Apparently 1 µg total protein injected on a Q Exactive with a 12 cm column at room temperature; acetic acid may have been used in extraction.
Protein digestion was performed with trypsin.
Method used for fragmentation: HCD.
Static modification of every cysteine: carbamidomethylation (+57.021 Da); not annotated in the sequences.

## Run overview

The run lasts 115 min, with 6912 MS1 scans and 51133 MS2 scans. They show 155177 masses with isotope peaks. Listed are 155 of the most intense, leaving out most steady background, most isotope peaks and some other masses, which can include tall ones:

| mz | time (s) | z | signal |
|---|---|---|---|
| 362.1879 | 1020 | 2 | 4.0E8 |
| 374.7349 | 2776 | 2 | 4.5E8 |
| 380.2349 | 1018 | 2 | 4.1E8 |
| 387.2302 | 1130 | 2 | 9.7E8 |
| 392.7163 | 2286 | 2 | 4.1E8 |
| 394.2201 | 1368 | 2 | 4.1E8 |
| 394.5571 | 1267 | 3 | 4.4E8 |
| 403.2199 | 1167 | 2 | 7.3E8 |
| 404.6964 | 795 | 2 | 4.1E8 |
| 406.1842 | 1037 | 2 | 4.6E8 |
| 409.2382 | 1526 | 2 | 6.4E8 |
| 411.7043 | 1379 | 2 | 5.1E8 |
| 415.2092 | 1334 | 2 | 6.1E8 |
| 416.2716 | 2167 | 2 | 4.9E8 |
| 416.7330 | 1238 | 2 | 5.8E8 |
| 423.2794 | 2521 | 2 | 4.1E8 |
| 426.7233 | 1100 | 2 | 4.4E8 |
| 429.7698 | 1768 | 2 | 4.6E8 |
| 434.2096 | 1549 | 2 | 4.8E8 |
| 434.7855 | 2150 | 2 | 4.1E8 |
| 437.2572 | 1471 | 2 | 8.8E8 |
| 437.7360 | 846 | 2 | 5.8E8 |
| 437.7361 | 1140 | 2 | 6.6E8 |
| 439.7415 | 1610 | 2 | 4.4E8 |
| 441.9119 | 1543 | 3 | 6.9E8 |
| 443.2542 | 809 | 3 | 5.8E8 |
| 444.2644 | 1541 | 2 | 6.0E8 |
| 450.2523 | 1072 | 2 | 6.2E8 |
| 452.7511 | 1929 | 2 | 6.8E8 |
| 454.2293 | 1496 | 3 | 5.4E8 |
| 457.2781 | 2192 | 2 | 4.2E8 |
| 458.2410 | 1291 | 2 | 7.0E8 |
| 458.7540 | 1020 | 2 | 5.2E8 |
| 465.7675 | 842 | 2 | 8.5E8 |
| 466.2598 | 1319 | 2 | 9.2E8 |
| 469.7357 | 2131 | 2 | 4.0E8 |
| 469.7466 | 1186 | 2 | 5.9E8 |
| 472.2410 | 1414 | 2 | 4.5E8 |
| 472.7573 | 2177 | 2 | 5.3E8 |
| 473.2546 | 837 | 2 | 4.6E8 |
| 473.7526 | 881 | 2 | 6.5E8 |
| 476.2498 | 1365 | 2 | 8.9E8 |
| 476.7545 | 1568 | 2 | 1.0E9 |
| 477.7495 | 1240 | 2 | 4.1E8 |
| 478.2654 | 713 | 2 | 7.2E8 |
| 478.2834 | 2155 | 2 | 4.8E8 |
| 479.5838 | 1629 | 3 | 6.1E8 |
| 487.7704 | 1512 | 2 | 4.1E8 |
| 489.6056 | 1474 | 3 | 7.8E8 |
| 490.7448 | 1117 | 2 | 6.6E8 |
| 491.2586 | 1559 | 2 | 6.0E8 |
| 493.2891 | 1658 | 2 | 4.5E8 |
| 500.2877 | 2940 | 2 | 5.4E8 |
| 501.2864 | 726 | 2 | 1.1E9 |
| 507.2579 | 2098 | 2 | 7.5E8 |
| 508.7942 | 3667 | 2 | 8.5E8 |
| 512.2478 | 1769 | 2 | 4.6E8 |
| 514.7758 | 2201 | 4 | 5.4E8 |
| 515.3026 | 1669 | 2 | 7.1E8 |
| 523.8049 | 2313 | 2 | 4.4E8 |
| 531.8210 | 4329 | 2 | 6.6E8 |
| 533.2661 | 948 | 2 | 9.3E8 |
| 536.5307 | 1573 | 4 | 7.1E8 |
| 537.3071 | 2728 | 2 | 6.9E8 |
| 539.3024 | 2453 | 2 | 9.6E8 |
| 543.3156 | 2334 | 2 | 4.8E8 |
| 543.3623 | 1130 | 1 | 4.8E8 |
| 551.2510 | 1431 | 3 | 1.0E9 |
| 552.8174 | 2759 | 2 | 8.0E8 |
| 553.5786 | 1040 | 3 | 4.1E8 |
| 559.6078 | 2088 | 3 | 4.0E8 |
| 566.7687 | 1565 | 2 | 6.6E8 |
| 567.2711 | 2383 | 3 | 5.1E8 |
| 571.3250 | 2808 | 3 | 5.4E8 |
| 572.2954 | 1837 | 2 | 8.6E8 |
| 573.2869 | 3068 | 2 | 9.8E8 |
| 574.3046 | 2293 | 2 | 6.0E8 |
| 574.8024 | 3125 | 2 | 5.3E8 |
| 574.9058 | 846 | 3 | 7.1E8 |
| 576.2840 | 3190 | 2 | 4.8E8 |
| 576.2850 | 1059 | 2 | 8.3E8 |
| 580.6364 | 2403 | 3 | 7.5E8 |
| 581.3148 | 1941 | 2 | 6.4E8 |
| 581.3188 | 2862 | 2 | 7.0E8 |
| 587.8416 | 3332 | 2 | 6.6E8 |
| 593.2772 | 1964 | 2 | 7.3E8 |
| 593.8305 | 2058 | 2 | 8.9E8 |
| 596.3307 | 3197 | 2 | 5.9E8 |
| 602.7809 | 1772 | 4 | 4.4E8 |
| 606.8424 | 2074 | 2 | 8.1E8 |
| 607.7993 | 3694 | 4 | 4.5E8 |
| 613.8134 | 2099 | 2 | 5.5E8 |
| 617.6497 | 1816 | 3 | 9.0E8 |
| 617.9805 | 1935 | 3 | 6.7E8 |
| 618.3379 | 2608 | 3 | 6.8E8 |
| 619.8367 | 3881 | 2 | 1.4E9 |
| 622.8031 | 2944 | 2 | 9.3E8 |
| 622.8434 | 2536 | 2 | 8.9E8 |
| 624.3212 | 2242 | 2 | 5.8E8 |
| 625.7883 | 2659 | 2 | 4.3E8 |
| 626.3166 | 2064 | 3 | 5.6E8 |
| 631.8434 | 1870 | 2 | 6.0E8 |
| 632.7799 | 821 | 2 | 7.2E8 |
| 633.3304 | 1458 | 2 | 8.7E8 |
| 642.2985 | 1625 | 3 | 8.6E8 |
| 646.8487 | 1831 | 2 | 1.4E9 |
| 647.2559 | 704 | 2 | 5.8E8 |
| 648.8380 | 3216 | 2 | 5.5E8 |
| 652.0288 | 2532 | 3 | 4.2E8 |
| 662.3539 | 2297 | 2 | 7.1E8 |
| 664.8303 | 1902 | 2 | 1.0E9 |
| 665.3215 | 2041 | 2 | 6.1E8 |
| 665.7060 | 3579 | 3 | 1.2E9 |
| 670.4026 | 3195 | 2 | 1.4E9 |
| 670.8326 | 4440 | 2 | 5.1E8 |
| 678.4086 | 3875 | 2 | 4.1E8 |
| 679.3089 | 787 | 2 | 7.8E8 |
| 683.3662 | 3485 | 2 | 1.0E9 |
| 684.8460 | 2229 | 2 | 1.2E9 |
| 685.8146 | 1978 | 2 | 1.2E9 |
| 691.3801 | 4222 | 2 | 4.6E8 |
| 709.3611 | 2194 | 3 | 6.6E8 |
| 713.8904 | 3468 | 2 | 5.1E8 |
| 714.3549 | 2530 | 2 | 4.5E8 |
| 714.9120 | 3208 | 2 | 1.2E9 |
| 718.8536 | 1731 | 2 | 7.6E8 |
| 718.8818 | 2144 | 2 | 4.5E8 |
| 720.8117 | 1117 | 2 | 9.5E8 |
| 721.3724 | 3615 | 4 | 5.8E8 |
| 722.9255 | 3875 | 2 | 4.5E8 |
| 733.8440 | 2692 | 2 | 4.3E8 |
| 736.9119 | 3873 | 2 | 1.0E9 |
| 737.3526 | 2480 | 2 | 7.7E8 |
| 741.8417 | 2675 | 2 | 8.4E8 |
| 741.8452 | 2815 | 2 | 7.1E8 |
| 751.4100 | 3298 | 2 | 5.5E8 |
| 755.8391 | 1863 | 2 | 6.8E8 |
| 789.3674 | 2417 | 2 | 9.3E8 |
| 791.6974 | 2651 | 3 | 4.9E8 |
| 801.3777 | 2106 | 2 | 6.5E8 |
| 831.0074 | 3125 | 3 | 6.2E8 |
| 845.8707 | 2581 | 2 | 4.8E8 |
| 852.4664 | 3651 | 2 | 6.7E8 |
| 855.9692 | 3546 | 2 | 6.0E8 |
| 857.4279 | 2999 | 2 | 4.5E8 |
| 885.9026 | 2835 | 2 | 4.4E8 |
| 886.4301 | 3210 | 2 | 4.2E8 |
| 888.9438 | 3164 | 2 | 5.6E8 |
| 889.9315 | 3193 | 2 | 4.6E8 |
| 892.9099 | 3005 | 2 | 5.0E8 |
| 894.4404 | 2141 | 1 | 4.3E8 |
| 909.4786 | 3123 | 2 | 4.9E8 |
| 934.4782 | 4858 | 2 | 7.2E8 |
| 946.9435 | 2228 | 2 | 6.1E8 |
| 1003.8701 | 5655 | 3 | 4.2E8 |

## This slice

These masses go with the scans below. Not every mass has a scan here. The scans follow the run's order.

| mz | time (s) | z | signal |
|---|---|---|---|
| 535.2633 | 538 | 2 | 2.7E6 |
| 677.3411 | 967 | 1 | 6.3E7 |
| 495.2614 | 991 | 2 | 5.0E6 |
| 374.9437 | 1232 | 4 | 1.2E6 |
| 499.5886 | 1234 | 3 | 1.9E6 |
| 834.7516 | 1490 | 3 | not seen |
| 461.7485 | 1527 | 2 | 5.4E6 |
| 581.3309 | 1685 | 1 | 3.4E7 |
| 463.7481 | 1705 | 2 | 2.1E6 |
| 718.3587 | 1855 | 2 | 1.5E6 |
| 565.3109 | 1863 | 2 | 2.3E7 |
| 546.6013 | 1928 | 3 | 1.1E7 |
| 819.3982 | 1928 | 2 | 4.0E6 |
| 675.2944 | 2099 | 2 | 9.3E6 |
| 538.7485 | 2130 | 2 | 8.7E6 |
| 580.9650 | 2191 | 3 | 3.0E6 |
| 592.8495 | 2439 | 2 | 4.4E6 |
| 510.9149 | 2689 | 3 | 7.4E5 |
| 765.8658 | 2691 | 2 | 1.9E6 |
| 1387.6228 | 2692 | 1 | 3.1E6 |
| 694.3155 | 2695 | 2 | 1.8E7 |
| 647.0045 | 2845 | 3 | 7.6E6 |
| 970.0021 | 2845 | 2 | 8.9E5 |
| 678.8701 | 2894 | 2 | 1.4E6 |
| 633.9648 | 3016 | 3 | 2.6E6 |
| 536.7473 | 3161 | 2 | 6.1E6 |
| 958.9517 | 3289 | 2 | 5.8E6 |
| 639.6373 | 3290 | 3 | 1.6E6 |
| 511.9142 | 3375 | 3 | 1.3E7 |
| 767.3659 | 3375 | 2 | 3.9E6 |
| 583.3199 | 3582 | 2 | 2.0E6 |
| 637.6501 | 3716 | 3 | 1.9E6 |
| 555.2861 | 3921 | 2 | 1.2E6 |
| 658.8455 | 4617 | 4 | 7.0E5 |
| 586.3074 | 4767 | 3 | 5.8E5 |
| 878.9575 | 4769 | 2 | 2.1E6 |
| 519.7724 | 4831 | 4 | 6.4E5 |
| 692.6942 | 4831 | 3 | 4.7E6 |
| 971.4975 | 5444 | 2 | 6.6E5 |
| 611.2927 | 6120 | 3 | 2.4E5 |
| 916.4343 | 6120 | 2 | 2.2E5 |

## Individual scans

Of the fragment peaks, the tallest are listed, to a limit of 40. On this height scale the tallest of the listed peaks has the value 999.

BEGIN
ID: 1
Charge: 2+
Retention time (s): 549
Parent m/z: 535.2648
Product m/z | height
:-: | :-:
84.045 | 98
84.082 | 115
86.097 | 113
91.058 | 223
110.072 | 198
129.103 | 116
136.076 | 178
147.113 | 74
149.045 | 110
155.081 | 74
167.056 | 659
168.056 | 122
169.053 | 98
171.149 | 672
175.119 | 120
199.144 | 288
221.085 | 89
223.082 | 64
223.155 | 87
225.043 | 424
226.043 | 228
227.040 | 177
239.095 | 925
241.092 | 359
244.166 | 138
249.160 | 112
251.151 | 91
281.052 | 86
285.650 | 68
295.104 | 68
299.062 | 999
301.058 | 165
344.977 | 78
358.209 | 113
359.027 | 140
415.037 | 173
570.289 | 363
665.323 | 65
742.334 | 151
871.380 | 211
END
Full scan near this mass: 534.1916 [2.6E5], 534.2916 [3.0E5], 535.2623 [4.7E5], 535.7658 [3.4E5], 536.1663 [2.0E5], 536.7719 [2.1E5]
Peak annotations:
  147.113 y1
  244.166 y2
  358.209 y3
  570.289 y5
  285.650 y5 2+
  742.334 y7
  871.380 y8
  199.144 b2
  129.103 y1-H2O
  171.149 a2
  84.045 Imm-E-H2O
  84.082 Imm-K-NH3
Best candidate: VVEGDPDNPK
Confidence in the match: high, 99%

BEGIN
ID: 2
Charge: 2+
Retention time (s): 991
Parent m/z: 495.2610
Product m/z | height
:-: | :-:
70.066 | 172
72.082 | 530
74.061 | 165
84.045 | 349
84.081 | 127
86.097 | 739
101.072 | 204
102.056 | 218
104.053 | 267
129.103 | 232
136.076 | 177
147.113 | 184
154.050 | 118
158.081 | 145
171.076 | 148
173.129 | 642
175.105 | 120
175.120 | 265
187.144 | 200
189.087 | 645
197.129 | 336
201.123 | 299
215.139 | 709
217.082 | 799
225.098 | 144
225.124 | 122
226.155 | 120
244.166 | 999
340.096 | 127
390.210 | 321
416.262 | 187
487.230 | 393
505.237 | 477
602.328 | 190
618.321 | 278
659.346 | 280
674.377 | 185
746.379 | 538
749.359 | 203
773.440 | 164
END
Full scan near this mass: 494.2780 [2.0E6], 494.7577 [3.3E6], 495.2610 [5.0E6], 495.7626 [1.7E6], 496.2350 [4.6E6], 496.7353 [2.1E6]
Peak annotations:
  147.113 y1
  244.166 y2
  674.377 y6
  773.440 y7
  217.082 b2
  129.103 y1-H2O
  226.155 y2-H2O
  189.087 a2
  70.066 Imm-P
  72.082 Imm-V
  74.061 Imm-T
  84.045 Imm-E-H2O
  84.081 Imm-K-NH3
  86.097 Imm-L/I
  102.056 Imm-E
Best candidate: SEVTTIDPK
Confidence in the match: high, 99%

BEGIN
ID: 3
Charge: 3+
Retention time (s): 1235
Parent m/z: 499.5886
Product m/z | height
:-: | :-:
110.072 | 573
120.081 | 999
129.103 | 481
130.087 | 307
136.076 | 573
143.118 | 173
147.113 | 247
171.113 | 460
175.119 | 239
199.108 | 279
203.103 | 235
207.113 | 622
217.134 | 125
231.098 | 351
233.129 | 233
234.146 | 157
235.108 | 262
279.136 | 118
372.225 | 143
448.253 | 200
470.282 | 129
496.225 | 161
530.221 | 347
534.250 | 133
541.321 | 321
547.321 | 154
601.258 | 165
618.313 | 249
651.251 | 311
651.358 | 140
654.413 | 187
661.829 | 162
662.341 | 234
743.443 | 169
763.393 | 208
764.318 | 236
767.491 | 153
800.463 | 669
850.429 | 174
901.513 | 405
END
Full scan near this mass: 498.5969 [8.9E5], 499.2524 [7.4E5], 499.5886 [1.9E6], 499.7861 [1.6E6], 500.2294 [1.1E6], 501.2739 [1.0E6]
Peak annotations:
  147.113 y1
  234.146 y2
  530.221 b4
  601.258 b5
  764.318 b6
  534.250 b8 2+
  129.103 y1-H2O
  130.087 y1-NH3
  661.829 y11-H2O 2+
  120.081 Imm-F
  136.076 Imm-Y
Best candidate: REEDAYFRPVSK
Confidence in the match: high, 99%

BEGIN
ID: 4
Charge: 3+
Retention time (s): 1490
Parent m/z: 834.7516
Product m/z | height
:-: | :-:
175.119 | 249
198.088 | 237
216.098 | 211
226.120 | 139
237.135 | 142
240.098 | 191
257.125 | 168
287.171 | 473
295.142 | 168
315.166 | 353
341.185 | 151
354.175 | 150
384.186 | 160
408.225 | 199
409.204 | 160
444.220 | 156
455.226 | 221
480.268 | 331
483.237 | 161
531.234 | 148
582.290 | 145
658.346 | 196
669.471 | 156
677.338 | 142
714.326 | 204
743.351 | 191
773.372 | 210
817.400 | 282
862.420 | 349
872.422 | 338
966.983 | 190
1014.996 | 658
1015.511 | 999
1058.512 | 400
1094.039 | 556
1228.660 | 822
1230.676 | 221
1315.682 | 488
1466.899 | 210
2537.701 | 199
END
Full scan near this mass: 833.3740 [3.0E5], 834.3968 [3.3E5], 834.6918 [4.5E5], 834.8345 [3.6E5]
Peak annotations:
  175.119 y1
  480.268 y4
  862.420 y8
  1228.660 y12
  1315.682 y13
  658.346 y13 2+
  1014.996 y20 2+
  1058.512 y21 2+
  1094.039 y22 2+
  216.098 b3
  315.166 b4
  714.326 b16 2+
  198.088 b3-H2O
  455.226 b6-H2O
  287.171 a4
Best candidate: ASGVASPSGTSFHSPGLVSASHPAHR with an M+1 precursor
Confidence in the match: fairly high, 90%

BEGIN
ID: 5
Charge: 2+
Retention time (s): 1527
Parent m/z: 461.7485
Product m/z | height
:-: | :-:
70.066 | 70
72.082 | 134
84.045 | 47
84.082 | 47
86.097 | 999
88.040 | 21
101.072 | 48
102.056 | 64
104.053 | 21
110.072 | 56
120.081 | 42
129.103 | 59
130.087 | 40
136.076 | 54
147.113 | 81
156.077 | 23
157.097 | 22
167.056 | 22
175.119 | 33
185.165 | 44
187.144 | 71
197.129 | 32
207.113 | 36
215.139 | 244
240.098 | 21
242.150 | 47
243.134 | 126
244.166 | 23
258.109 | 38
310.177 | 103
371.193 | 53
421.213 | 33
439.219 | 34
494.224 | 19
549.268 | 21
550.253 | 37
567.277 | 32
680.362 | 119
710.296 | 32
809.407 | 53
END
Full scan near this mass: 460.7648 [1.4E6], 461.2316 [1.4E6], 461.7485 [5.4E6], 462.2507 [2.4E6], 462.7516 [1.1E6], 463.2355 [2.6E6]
Peak annotations:
  147.113 y1
  310.177 y2
  439.219 y3
  567.277 y4
  680.362 y5
  809.407 y6
  243.134 b2
  129.103 y1-H2O
  130.087 y1-NH3
  421.213 y3-H2O
  549.268 y4-H2O
  550.253 y4-NH3
  215.139 a2
  240.098 internal QE-H2O
  242.150 internal IQ
  258.109 internal QE
  371.193 internal EIQ
  84.045 Imm-E-H2O
  84.082 Imm-K-NH3
  86.097 Imm-L/I
  101.072 Imm-Q
  102.056 Imm-E
  136.076 Imm-Y
Best candidate: LEIQEYK
Confidence in the match: high, 99%

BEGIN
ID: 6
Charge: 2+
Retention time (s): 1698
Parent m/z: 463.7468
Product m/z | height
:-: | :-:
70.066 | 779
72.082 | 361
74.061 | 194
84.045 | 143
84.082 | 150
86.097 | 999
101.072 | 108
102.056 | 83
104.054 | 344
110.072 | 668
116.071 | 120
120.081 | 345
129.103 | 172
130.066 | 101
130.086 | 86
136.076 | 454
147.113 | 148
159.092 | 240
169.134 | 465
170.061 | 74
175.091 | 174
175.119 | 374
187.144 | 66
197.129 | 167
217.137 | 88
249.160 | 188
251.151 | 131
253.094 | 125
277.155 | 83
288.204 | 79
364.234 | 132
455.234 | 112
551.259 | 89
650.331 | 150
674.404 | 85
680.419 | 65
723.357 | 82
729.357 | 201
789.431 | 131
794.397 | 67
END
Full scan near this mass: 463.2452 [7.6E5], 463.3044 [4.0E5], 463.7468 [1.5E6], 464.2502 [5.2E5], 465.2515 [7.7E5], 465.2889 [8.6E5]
Peak annotations:
  175.119 y1
  288.204 y2
  674.404 y5
  789.431 y6
  253.094 b2
  455.234 prec-NH3 2+
  86.097 Imm-L/I
  110.072 Imm-H
Best candidate: HDLICLR
Confidence in the match: fairly high, 95%

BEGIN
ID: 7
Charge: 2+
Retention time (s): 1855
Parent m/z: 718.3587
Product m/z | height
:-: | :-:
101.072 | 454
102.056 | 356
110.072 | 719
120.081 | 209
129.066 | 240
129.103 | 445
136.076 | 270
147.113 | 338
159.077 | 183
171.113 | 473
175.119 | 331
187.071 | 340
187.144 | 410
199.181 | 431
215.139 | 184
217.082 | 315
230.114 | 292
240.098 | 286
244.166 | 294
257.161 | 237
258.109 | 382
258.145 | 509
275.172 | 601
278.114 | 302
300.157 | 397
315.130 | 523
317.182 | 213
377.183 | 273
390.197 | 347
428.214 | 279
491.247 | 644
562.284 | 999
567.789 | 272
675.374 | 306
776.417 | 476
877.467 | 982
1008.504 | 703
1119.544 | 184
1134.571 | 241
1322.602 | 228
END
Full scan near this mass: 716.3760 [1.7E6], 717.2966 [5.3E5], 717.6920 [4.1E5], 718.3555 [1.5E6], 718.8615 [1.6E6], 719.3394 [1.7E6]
Peak annotations:
  147.113 y1
  275.172 y2
  390.197 y3
  491.247 y4
  562.284 y5
  675.374 y6
  776.417 y7
  877.467 y8
  1008.504 y9
  171.113 b2
  300.157 b3
  428.214 b4
  129.103 y1-H2O
  257.161 y2-H2O
  258.145 y2-NH3
  1119.544 y10-NH3
  159.077 internal GE-CO
  187.071 internal GE
  187.144 internal TI-CO
  215.139 internal TI
  217.082 internal TD
  230.114 internal EQ-CO
  240.098 internal EQ-H2O
  258.109 internal EQ
  315.130 internal GEQ
  101.072 Imm-Q
  102.056 Imm-E
Best candidate: IGEQMTTIATDQK
Confidence in the match: high, 99%

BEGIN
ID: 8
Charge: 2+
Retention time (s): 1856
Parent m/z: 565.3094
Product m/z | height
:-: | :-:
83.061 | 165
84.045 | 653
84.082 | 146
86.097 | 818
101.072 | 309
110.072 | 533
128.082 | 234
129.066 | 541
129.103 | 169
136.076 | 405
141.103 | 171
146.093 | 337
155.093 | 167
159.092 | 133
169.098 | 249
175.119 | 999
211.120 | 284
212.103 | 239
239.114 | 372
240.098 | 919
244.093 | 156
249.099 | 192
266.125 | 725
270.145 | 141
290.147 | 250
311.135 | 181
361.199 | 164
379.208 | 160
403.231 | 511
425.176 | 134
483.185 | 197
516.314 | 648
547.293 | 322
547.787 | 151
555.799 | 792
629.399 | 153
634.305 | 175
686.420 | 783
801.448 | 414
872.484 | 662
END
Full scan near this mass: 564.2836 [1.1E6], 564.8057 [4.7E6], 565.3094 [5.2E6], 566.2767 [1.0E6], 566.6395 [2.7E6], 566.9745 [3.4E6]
Peak annotations:
  175.119 y1
  290.147 y2
  403.231 y3
  516.314 y4
  629.399 y5
  686.420 y6
  801.448 y7
  872.484 y8
  239.114 b2-H2O
  240.098 b2-NH3
  311.135 b3-NH3
  425.176 b4-H2O
  483.185 b5-NH3
  101.072 a1
  555.799 prec-H2O 2+
  244.093 internal ADG
  84.045 Imm-Q-NH3
  86.097 Imm-L/I
Best candidate: QQADGLIIDR with an M+1 precursor
Confidence in the match: fairly high, 90%

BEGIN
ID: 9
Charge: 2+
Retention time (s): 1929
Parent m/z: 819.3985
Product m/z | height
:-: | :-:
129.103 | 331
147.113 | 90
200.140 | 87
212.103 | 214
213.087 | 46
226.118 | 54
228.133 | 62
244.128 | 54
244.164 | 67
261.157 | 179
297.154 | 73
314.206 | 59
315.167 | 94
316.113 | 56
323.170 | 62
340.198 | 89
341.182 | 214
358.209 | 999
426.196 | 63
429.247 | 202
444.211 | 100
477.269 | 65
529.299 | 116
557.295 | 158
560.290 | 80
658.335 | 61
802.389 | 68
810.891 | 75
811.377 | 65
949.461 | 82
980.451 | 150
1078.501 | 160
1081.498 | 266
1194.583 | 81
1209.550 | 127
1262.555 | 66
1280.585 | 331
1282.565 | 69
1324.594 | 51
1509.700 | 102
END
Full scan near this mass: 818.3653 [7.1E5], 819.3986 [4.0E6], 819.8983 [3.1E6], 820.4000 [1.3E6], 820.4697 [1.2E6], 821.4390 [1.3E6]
Peak annotations:
  147.113 y1
  261.157 y2
  358.209 y3
  429.247 y4
  560.290 y5
  980.451 y9
  1081.498 y10
  1194.583 y11
  1509.700 y14
  315.167 b3
  444.211 b4
  557.295 b5
  658.335 b6
  802.389 b8
  949.461 b9
  1078.501 b10
  1209.550 b11
  1280.585 b12
  129.103 y1-H2O
  244.128 y2-NH3
  340.198 y3-H2O
  341.182 y3-NH3
  297.154 b3-H2O
  426.196 b4-H2O
  529.299 a5
  810.891 prec-NH3 2+
  212.103 internal PN
  316.113 internal GEE
Best candidate: KGEEITGSFEMAPNK
Confidence in the match: high, 99%

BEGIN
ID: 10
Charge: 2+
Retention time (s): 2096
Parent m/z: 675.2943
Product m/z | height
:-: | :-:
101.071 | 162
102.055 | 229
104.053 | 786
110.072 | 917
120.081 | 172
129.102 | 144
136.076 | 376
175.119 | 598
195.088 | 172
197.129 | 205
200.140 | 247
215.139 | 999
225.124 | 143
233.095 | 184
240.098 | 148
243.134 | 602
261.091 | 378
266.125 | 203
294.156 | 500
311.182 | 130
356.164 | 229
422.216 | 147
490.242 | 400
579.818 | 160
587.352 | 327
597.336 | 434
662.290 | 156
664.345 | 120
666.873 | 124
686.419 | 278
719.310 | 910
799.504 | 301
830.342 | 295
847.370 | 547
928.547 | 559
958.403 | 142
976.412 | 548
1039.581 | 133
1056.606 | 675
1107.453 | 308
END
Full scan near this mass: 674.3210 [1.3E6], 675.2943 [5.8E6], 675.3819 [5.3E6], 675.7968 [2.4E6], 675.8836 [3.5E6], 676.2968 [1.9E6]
Peak annotations:
  175.119 y1
  490.242 y3
  662.290 y5
  719.310 y6
  847.370 y7
  976.412 y8
  1107.453 y9
  243.134 b2
  830.342 y7-NH3
  958.403 y8-H2O
  225.124 b2-H2O
  356.164 b3-H2O
  102.055 a1
  215.139 a2
  233.095 internal ME-CO
  261.091 internal ME
  101.071 Imm-Q
  104.053 Imm-M
Best candidate: ELMEQGGDWER
Confidence in the match: high, 99%

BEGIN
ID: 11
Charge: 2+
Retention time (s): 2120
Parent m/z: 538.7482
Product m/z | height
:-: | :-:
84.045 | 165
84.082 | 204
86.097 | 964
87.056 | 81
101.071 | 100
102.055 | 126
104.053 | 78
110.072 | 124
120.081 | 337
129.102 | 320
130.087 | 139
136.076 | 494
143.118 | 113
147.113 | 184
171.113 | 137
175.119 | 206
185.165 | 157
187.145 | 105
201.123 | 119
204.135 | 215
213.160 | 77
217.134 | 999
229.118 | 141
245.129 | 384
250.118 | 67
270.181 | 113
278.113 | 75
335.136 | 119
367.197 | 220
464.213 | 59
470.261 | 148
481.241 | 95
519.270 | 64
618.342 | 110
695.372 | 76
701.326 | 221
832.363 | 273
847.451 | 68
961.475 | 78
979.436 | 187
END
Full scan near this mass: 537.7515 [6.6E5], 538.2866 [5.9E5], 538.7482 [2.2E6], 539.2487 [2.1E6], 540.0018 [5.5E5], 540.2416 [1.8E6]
Peak annotations: -
Best candidate: unidentified

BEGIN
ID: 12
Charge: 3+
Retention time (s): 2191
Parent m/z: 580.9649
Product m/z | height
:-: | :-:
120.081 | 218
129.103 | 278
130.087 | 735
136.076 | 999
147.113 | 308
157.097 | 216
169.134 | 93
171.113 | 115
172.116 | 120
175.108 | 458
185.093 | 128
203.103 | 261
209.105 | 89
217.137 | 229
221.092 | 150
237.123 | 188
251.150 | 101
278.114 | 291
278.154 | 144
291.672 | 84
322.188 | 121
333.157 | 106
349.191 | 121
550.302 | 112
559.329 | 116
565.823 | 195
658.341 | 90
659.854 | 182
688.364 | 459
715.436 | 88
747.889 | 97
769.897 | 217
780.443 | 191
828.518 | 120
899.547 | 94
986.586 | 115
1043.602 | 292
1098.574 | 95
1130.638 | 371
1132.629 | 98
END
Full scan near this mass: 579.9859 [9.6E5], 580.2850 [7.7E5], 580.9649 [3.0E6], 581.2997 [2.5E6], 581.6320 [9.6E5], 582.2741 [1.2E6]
Peak annotations:
  147.113 y1
  278.154 y2
  349.191 y3
  559.329 y5
  715.436 y6
  828.518 y7
  899.547 y8
  986.586 y9
  1043.602 y10
  1130.638 y11
  565.823 y11 2+
  659.854 y13 2+
  688.364 y14 2+
  769.897 y15 2+
  203.103 b2
  129.103 y1-H2O
  130.087 y1-NH3
  185.093 b2-H2O
  175.108 a2
  221.092 internal YG
  278.114 internal YGG
  136.076 Imm-Y
Best candidate: TTYGGMSGSAIRPIAMK
Confidence in the match: high, 99%

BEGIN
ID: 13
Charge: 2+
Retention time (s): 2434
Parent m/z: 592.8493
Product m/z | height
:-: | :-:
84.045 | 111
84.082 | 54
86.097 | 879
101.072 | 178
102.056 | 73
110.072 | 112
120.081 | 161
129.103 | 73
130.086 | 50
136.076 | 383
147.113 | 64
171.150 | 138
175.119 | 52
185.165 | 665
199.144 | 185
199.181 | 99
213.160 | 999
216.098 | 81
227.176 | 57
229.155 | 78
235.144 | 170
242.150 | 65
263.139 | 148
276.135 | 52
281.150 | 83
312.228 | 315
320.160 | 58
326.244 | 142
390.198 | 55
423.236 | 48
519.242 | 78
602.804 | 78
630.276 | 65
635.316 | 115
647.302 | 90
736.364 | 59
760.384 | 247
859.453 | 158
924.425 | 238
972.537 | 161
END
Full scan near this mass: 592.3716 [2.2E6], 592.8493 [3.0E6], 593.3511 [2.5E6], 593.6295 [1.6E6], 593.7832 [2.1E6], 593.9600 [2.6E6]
Peak annotations:
  147.113 y1
  390.198 y3
  519.242 y4
  647.302 y5
  760.384 y6
  859.453 y7
  972.537 y8
  213.160 b2
  326.244 b3
  129.103 y1-H2O
  130.086 y1-NH3
  630.276 y5-NH3
  185.165 a2
  199.181 internal LL-CO
  227.176 internal LL
  242.150 internal LQ
  84.045 Imm-E-H2O
  84.082 Imm-K-NH3
  86.097 Imm-L/I
  101.072 Imm-Q
  102.056 Imm-E
Best candidate: VLLVLQEQDK
Confidence in the match: high, 99%
Probable co-eluting peptide: VYGMTPDFTR/2 at m/z 593.78, with y1 175.119, b2 263.139, b3 320.160, y3 423.236, y5 635.316, y6 736.364, y8 924.425

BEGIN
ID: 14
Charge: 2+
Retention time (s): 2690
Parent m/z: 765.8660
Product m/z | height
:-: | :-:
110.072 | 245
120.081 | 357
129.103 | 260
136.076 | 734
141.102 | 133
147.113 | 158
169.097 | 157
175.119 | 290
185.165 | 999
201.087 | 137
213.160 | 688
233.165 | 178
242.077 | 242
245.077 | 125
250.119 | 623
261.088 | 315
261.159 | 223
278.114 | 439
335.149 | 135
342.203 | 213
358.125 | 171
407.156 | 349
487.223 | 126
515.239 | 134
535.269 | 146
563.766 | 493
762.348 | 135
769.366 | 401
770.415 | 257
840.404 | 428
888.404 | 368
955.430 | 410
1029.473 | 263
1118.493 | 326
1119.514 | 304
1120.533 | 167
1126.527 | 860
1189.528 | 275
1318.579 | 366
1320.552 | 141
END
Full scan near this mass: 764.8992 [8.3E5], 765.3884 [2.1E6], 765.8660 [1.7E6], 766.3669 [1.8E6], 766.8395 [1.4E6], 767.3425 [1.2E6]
Peak annotations:
  175.119 y1
  335.149 y2
  535.269 y4
  769.366 y6
  840.404 y7
  955.430 y8
  1118.493 y9
  1189.528 y10
  1318.579 y11
  213.160 b2
  342.203 b3
  185.165 a2
  201.087 internal EA
  120.081 Imm-F
  136.076 Imm-Y
Best candidate: LVEAYDASFTVCR
Confidence in the match: high, 99%

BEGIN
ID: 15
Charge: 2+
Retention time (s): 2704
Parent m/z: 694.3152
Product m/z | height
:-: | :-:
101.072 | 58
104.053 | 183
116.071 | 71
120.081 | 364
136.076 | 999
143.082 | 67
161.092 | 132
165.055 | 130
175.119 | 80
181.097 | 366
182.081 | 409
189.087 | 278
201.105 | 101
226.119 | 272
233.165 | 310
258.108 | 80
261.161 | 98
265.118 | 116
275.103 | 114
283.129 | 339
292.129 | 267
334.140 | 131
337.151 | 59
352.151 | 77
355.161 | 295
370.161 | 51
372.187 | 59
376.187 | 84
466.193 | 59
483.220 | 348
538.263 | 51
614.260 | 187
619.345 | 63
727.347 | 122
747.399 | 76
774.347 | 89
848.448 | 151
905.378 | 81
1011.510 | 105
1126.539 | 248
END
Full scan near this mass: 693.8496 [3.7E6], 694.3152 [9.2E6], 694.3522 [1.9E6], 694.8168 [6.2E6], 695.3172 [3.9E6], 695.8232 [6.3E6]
Peak annotations:
  182.081 y1
  283.129 y2
  370.161 y3
  292.129 b2
  774.347 b6
  905.378 b7
  265.118 y2-H2O
  352.151 y3-H2O
  275.103 b2-NH3
  337.151 internal PQE-H2O
  355.161 internal PQE
  483.220 internal QPQE
  614.260 internal PQEQM
  727.347 internal PQEQML
  101.072 Imm-Q
  104.053 Imm-M
  136.076 Imm-Y
Best candidate: YQPQEQMLSTY
Confidence in the match: high, 99%

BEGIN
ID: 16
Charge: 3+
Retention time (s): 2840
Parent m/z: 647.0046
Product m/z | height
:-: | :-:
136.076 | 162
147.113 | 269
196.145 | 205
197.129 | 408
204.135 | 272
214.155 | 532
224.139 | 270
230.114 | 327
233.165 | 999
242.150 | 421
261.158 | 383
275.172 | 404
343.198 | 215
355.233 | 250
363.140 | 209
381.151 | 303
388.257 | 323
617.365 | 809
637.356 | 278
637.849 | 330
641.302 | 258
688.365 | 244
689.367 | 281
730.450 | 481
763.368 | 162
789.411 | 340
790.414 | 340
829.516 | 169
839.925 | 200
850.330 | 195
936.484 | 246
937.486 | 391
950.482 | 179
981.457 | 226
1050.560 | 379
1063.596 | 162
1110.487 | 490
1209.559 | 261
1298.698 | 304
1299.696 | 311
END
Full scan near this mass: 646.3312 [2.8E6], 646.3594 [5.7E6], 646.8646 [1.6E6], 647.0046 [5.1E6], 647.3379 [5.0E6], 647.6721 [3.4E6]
Peak annotations:
  147.113 y1
  204.135 y2
  275.172 y3
  388.257 y4
  617.365 y6
  730.450 y7
  829.516 y8
  1298.698 y13
  839.925 y16 2+
  261.158 b2
  641.302 b5
  1110.487 b10
  1209.559 b11
  233.165 a2
  230.114 internal TQ
  343.198 internal ITQ
  363.140 internal NEH-H2O
  381.151 internal NEH
  1299.696 y13 13C
Best candidate: FLNEHPGGEEVITQLAGK
Confidence in the match: high, 99%
Probable co-eluting peptide: QLLFTAGADLNK/2 at m/z 645.86, with b2 242.150, b3 355.233, y7 688.365, y8 789.411, y9 936.484

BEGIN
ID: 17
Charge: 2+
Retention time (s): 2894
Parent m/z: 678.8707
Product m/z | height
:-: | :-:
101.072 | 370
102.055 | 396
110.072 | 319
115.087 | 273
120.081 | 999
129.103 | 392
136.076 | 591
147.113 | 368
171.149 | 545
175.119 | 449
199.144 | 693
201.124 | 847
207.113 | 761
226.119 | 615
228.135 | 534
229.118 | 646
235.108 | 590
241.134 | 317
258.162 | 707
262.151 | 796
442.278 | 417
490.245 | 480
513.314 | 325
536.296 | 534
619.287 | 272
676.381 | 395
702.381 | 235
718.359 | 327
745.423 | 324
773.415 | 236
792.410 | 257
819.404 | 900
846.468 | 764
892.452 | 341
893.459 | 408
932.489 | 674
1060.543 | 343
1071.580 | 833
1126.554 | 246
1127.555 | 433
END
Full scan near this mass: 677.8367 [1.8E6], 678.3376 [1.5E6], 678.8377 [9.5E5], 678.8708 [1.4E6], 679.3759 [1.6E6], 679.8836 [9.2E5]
Peak annotations:
  175.119 y1
  262.151 y2
  745.423 y7
  846.468 y8
  1071.580 y10
  536.296 y10 2+
  258.162 a2
  101.072 Imm-Q
Best candidate: WVPQTALLADSR
Confidence in the match: fairly high, 90%
Probable co-eluting peptide: VVVQLTVEPMSR/2 at m/z 679.38, with b2 199.144, y4 490.245, y5 619.287, y6 718.359, y7 819.404, y8 932.489, y9 1060.543

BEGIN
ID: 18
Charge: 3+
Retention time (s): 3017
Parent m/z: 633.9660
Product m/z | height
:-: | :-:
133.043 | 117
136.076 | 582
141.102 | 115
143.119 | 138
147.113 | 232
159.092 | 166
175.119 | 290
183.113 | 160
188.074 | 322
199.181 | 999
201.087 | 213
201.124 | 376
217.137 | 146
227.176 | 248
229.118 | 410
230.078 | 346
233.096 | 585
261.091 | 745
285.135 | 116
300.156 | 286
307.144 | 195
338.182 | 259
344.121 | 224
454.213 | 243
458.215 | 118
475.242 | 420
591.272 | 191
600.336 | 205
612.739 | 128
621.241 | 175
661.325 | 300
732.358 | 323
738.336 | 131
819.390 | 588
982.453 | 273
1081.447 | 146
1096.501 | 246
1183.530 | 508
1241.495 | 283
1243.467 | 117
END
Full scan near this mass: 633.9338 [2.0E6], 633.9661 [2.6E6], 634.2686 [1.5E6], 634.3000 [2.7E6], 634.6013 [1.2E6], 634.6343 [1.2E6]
Peak annotations:
  175.119 y1
  338.182 y2
  475.242 y3
  661.325 y4
  732.358 y5
  819.390 y6
  982.453 y7
  1096.501 y8
  1183.530 y9
  227.176 b2
  458.215 y3-NH3
  199.181 a2
  230.078 internal ND
  344.121 internal NDN
  136.076 Imm-Y
  159.092 Imm-W
Best candidate: LINDNFSNYSAWHYR
Confidence in the match: high, 99%
Probable co-eluting peptide: MEVEAVCNNDFHFCK/3 at m/z 633.93, with y1 147.113, b2 261.091, y2 307.144, y3 454.213, y4 591.272, y5 738.336, y8 1081.447

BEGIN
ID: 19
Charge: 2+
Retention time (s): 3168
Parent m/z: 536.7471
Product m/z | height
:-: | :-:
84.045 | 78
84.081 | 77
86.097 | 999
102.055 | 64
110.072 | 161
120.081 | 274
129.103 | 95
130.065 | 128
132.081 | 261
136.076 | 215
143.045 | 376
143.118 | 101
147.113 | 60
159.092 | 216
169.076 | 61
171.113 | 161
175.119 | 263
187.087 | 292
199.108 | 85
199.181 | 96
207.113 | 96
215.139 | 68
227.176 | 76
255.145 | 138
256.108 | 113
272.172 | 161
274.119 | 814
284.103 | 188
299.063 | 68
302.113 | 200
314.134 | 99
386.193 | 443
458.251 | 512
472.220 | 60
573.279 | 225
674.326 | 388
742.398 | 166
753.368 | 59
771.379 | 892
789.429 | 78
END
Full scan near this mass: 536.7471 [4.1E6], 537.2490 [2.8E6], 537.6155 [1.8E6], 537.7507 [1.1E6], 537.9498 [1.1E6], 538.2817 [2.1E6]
Peak annotations:
  175.119 y1
  272.172 y2
  458.251 y3
  573.279 y4
  674.326 y5
  771.379 y6
  386.193 y6 2+
  302.113 b2
  255.145 y2-NH3
  753.368 y6-H2O
  284.103 b2-H2O
  274.119 a2
  171.113 internal PT-CO
  199.108 internal PT
  314.134 internal PTD
  159.092 Imm-W
Best candidate: DWPTDWPR
Confidence in the match: high, 99%

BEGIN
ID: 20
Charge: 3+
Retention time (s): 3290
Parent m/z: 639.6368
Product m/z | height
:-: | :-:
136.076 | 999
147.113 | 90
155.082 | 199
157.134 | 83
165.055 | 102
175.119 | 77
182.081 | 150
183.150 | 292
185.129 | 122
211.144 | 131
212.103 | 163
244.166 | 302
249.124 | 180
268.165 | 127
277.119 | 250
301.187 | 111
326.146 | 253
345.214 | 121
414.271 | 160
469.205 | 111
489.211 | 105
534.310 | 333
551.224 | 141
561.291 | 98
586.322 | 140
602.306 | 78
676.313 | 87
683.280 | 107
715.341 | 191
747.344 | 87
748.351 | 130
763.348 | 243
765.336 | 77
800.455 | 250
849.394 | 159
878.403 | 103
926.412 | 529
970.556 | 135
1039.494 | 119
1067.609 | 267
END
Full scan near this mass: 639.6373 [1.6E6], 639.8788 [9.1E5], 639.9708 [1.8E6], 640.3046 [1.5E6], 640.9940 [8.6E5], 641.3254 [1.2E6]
Peak annotations:
  147.113 y1
  244.166 y2
  345.214 y3
  561.291 y5
  676.313 y6
  763.348 y7
  926.412 y8
  1039.494 y9
  277.119 b2
  715.341 b6
  878.403 b7
  249.124 a2
  183.150 internal LP-CO
  211.144 internal LP
  212.103 internal PN
  326.146 internal PNN
  489.211 internal PNNY
  136.076 Imm-Y
Best candidate: FELPNNYIYSDTDTPK
Confidence in the match: high, 99%

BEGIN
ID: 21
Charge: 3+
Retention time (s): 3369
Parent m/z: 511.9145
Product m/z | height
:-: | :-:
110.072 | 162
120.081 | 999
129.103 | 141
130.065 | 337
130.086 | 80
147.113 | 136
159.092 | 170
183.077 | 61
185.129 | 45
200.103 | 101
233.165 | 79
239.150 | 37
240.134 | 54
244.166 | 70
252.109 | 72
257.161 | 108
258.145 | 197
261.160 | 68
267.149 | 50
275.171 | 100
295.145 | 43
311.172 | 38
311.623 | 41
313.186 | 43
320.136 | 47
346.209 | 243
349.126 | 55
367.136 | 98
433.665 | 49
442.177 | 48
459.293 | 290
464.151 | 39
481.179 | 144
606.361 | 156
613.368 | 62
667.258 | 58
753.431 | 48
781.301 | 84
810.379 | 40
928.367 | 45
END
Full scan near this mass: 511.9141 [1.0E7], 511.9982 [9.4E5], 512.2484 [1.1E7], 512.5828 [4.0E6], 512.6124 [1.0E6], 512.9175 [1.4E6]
Peak annotations:
  147.113 y1
  275.171 y2
  346.209 y3
  459.293 y4
  606.361 y5
  753.431 y6
  367.136 b3
  481.179 b4
  667.258 b5
  781.301 b6
  928.367 b7
  129.103 y1-H2O
  130.086 y1-NH3
  257.161 y2-H2O
  258.145 y2-NH3
  349.126 b3-H2O
  464.151 b4-NH3
  185.129 internal LA
  200.103 internal AQ
  233.165 internal FL-CO
  252.109 internal NH
  261.160 internal FL
  267.149 internal FF-CO
  295.145 internal FF
  313.186 internal LAQ
  110.072 Imm-H
  120.081 Imm-F
  159.092 Imm-W
Best candidate: DNHNWNFFLAQK
Confidence in the match: high, 99%

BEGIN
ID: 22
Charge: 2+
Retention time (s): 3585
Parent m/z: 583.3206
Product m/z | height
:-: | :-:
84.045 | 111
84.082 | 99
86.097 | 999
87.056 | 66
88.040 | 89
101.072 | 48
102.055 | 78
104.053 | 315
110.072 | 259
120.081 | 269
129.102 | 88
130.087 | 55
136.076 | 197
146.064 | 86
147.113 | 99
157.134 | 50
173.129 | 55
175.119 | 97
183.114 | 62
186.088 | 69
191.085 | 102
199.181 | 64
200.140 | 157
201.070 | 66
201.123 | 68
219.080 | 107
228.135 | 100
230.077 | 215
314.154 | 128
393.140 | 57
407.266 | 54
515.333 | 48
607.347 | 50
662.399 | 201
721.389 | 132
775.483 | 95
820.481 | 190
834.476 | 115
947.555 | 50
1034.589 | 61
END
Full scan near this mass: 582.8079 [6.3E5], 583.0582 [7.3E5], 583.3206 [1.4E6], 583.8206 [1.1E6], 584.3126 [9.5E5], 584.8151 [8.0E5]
Peak annotations:
  147.113 y1
  407.266 y3
  607.347 y5
  721.389 y6
  834.476 y7
  947.555 y8
  1034.589 y9
  219.080 b2
  129.102 y1-H2O
  130.087 y1-NH3
  201.070 b2-H2O
  314.154 b3-H2O
  191.085 a2
  173.129 internal SL-CO
  183.114 internal SL-H2O
  186.088 internal NA
  200.140 internal LN-CO
  201.123 internal SL
  228.135 internal LN
  84.045 Imm-E-H2O
  84.082 Imm-K-NH3
  86.097 Imm-L/I
  87.056 Imm-N
  102.055 Imm-E
  104.053 Imm-M
  120.081 Imm-F
Best candidate: MSLLNAEFLK
Confidence in the match: high, 99%

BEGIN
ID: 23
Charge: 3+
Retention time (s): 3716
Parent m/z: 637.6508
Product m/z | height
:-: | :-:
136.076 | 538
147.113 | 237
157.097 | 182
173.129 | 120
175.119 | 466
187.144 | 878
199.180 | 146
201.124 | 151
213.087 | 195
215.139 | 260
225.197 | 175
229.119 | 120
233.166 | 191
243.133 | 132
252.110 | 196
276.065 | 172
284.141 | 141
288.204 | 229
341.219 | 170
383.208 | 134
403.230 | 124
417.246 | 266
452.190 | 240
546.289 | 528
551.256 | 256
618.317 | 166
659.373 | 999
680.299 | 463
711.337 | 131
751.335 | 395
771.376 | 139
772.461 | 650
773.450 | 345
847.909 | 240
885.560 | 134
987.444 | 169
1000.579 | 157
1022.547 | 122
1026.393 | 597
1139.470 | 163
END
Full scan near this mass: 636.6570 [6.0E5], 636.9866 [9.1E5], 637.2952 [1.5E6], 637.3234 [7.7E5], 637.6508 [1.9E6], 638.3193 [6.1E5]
Peak annotations:
  175.119 y1
  417.246 y3
  546.289 y4
  659.373 y5
  772.461 y6
  1000.579 y8
  252.110 b2
  452.190 b4
  551.256 b5
  680.299 b6
  751.335 b7
  1026.393 b9
  1139.470 b10
  201.124 internal EV-CO
  215.139 internal IE-CO
  229.119 internal EV
  243.133 internal IE
  276.065 internal CD
Best candidate: HNAEVEACDLLIEIER
Confidence in the match: high, 99%

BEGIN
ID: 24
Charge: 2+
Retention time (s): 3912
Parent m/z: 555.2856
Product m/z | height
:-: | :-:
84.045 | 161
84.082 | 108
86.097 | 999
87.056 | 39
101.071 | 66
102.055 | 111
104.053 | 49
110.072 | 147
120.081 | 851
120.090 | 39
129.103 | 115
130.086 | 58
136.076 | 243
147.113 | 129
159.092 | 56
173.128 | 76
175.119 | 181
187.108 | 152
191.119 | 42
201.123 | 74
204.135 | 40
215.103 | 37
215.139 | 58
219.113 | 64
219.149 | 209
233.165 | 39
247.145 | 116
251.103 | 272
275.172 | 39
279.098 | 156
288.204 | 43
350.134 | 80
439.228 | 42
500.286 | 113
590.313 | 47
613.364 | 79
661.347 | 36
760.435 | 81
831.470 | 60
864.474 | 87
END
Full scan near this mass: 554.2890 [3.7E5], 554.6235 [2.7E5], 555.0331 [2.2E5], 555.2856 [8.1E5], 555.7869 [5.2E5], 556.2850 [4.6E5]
Peak annotations:
  175.119 y1
  500.286 y4
  613.364 y5
  760.435 y6
  831.470 y7
  279.098 b2
  350.134 b3
  251.103 a2
  191.119 internal AF-CO
  219.113 internal AF
  86.097 Imm-L/I
  120.081 Imm-F
  136.076 Imm-Y
Best candidate: DYAFLPIDR
Confidence in the match: high, 99%

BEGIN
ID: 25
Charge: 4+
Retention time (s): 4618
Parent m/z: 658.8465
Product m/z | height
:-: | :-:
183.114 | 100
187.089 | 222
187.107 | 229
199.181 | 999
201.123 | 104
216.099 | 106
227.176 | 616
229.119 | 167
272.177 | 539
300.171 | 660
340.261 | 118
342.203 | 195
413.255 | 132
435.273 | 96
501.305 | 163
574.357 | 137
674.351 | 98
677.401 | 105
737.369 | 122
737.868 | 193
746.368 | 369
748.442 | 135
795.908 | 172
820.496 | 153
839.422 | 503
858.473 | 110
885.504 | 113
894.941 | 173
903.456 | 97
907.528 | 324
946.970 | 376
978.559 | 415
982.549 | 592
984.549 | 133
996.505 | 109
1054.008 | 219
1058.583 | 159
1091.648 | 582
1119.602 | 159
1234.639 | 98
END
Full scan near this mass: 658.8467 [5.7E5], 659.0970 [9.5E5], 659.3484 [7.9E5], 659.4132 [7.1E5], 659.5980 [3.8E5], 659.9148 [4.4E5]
Peak annotations:
  435.273 y3
  677.401 y5
  748.442 y6
  885.504 y7
  982.549 y8
  1119.602 y9
  1234.639 y10
  746.368 y12 2+
  795.908 y13 2+
  839.422 y14 2+
  903.456 y15 2+
  946.970 y16 2+
  996.505 y17 2+
  1054.008 y18 2+
  300.171 b2
  413.255 b3
  737.369 y12-H2O 2+
  737.868 y12-NH3 2+
  894.941 y15-NH3 2+
  272.177 a2
  187.107 internal VS
  201.123 internal ID-CO
  216.099 internal SQ
  229.119 internal ID
  342.203 internal IID
Best candidate: LWIIDVSQSVEQDHPHALEFLR
Confidence in the match: high, 99%
Probable co-eluting peptide: IILASFVNILSK/2 at m/z 659.41, with b2 227.176, b3 340.261, y5 574.357, y7 820.496, y8 907.528, y9 978.559, y10 1091.648

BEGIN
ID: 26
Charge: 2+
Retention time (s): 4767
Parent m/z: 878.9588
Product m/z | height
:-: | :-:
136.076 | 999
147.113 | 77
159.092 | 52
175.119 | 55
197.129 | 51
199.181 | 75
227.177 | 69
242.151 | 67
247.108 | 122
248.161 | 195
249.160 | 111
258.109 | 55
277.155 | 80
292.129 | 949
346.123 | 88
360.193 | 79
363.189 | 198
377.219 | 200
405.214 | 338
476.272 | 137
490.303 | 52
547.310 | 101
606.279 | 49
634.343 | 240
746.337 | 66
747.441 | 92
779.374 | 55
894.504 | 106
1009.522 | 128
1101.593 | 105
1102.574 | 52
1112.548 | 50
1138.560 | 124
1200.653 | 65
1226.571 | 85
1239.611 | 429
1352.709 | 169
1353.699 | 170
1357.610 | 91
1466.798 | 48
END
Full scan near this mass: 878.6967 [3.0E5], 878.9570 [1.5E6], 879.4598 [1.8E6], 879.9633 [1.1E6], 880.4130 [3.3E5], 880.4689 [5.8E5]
Peak annotations:
  147.113 y1
  248.161 y2
  363.189 y3
  476.272 y4
  547.310 y5
  634.343 y6
  1009.522 y9
  1138.560 y10
  1239.611 y11
  292.129 b3
  405.214 b4
  377.219 a4
  199.181 internal LI-CO
  227.177 internal LI
  249.160 internal YL-CO
  277.155 internal YL
  346.123 internal TED
  136.076 Imm-Y
Best candidate: GAYLITEDFLSAIDTK
Confidence in the match: high, 99%

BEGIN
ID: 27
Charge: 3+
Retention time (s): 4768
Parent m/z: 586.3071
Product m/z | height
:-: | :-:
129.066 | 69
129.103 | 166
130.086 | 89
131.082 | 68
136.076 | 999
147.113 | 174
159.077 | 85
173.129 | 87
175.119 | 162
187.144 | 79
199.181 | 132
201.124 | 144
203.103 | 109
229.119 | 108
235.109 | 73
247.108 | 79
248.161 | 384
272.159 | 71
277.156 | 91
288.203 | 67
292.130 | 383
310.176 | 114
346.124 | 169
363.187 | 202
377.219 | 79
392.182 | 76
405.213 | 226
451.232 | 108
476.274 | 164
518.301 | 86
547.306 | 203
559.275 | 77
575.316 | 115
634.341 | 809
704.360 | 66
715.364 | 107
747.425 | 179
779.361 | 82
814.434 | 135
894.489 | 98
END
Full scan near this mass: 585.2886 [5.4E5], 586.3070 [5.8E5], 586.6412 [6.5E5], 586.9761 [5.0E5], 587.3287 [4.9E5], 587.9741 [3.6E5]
Same neutral mass as scan 26, in a different charge state and at about the same time. The peaks in common include that scan's b3, b4, y1, y2, y3, y4, y5 and y6.
Peak annotations:
  147.113 y1
  248.161 y2
  363.187 y3
  476.274 y4
  547.306 y5
  634.341 y6
  747.425 y7
  894.489 y8
  129.066 b2
  292.130 b3
  405.213 b4
  518.301 b5
  129.103 y1-H2O
  130.086 y1-NH3
  377.219 a4
  131.082 internal SA-CO
  159.077 internal SA
  173.129 internal LS-CO
  201.124 internal LS
  229.119 internal ID
  235.109 internal AY
  272.159 internal LSA
  277.156 internal YL
  346.124 internal TED
  136.076 Imm-Y
Best candidate: GAYLITEDFLSAIDTK
Confidence in the match: high, 99%

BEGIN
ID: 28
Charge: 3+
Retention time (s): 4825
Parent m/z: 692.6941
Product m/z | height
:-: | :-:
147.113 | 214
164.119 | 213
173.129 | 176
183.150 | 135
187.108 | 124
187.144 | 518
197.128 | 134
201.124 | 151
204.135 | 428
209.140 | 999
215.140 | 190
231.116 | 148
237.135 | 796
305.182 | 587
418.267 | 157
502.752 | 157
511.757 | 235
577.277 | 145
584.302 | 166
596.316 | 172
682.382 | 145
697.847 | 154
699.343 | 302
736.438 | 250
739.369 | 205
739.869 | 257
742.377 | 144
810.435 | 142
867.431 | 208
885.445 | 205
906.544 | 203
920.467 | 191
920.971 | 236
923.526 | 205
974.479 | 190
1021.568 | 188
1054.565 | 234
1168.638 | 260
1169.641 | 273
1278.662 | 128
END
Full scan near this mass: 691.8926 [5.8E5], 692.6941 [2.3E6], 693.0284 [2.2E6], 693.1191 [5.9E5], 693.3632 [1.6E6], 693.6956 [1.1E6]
Peak annotations:
  147.113 y1
  204.135 y2
  305.182 y3
  418.267 y4
  682.382 y6
  810.435 y7
  923.526 y8
  1054.565 y9
  596.316 y10 2+
  1278.662 y11
  920.467 y16 2+
  237.135 b2
  699.343 b6
  885.445 b8
  511.757 b9 2+
  577.277 b10 2+
  697.847 b12 2+
  187.108 y2-NH3
  201.124 y4-NH3 2+
  867.431 b8-H2O
  502.752 b9-H2O 2+
  739.369 b13-H2O 2+
  739.869 b13-NH3 2+
  209.140 a2
  920.971 y16 2+ 13C
Best candidate: HVSLFDVSHMLQTYITGK
Confidence in the match: high, 99%
Probable co-eluting peptide: TLFDGLSFITIR/2 at m/z 691.89, with b2 215.140, y6 736.438, y8 906.544, y9 1021.568, y10 1168.638

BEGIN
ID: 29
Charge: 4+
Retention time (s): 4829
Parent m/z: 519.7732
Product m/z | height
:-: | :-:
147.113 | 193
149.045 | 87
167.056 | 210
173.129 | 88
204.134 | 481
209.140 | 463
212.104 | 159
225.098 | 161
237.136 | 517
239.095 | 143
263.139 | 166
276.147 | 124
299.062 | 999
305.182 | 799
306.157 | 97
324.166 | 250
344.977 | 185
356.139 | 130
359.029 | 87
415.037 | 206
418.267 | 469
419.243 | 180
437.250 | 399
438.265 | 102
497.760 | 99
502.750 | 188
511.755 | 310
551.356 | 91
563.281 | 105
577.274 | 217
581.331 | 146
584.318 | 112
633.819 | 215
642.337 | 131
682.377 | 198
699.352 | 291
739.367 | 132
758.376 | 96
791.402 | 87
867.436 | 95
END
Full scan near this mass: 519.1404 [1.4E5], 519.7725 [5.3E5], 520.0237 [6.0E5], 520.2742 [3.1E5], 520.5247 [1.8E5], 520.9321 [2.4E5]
Same neutral mass as scan 28, at another charge and at about the same time. The peaks in common include that scan's b6, b9 2+, b10 2+, y1, y2, y3, y4 and y6.
Peak annotations:
  147.113 y1
  204.134 y2
  305.182 y3
  418.267 y4
  581.331 y5
  682.377 y6
  237.136 b2
  324.166 b3
  437.250 b4
  584.318 b5
  699.352 b6
  511.755 b9 2+
  577.274 b10 2+
  633.819 b11 2+
  306.157 b3-H2O
  419.243 b4-H2O
  867.436 b8-H2O
  502.750 b9-H2O 2+
  739.367 b13-H2O 2+
  209.140 a2
  225.098 internal SH
  356.139 internal SHM
Best candidate: HVSLFDVSHMLQTYITGK
Confidence in the match: high, 99%

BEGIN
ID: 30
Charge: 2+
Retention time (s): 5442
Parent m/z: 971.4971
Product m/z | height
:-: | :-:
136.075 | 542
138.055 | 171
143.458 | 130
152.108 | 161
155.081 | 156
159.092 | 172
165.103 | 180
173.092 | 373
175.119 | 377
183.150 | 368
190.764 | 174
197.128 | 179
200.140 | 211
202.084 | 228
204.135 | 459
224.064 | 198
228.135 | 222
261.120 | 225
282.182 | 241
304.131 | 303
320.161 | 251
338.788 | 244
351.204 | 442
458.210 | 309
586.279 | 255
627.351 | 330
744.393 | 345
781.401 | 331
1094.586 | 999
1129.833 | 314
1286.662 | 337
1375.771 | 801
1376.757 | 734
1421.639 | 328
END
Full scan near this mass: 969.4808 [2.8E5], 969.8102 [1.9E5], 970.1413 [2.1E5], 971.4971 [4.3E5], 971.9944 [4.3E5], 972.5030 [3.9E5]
Peak annotations:
  204.135 y2
  351.204 y3
  627.351 y5
  1094.586 y9
  1375.771 y12
  173.092 b2
  320.161 b3
  155.081 b2-H2O
  282.182 internal PLA
  458.210 internal CSPL
  744.393 internal PIEQYL
  136.075 Imm-Y
Best candidate: TAFCSPLAPIEQYLFGK
Confidence in the match: fairly high, 90%

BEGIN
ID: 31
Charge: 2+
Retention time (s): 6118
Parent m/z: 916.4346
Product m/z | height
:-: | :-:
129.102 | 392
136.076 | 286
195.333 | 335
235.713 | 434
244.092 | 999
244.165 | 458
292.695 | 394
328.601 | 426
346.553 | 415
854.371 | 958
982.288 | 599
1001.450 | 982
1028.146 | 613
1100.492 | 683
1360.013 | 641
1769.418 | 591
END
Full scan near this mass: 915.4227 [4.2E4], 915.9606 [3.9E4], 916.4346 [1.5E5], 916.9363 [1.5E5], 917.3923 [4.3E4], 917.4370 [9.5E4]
Peak annotations:
  854.371 y7
  1001.450 y8
  1100.492 y9
  244.092 b3
  129.102 y1-H2O
Best candidate: GADFLDIVFGQFMDEK
Confidence in the match: fairly high, 90%

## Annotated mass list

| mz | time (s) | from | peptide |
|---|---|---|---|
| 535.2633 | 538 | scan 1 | VVEGDPDNPK |
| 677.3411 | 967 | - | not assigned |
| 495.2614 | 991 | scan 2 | SEVTTIDPK |
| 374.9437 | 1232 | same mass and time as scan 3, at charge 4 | REEDAYFRPVSK |
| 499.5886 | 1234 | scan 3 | REEDAYFRPVSK |
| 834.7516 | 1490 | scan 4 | ASGVASPSGTSFHSPGLVSASHPAHR with an M+1 precursor |
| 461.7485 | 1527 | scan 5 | LEIQEYK |
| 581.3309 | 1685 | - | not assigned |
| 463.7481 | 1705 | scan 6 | HDLICLR |
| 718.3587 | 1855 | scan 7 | IGEQMTTIATDQK |
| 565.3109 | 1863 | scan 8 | QQADGLIIDR with an M+1 precursor |
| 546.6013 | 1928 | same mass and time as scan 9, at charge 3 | KGEEITGSFEMAPNK |
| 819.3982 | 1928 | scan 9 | KGEEITGSFEMAPNK |
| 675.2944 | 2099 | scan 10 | ELMEQGGDWER |
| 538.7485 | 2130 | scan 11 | not assigned |
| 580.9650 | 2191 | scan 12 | TTYGGMSGSAIRPIAMK |
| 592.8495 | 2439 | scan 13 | VLLVLQEQDK |
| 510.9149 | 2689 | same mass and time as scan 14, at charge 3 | LVEAYDASFTVCR |
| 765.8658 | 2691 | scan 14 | LVEAYDASFTVCR |
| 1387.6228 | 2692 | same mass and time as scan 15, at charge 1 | YQPQEQMLSTY |
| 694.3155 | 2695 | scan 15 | YQPQEQMLSTY |
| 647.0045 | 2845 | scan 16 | FLNEHPGGEEVITQLAGK |
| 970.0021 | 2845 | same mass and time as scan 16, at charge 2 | FLNEHPGGEEVITQLAGK |
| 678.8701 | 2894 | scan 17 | WVPQTALLADSR |
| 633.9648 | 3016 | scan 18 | LINDNFSNYSAWHYR |
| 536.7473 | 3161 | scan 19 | DWPTDWPR |
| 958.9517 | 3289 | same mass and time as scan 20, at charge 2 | FELPNNYIYSDTDTPK |
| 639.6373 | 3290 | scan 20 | FELPNNYIYSDTDTPK |
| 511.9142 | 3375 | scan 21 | DNHNWNFFLAQK |
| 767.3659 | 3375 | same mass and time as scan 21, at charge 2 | DNHNWNFFLAQK |
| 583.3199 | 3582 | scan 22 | MSLLNAEFLK |
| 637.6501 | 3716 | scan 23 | HNAEVEACDLLIEIER |
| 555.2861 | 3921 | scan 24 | DYAFLPIDR |
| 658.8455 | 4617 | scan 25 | LWIIDVSQSVEQDHPHALEFLR |
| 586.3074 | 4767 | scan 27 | GAYLITEDFLSAIDTK |
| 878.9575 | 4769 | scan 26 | GAYLITEDFLSAIDTK |
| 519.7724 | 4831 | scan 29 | HVSLFDVSHMLQTYITGK |
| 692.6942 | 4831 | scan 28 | HVSLFDVSHMLQTYITGK |
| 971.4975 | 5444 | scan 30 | TAFCSPLAPIEQYLFGK |
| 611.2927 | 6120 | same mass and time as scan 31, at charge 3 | GADFLDIVFGQFMDEK |
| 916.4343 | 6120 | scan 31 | GADFLDIVFGQFMDEK |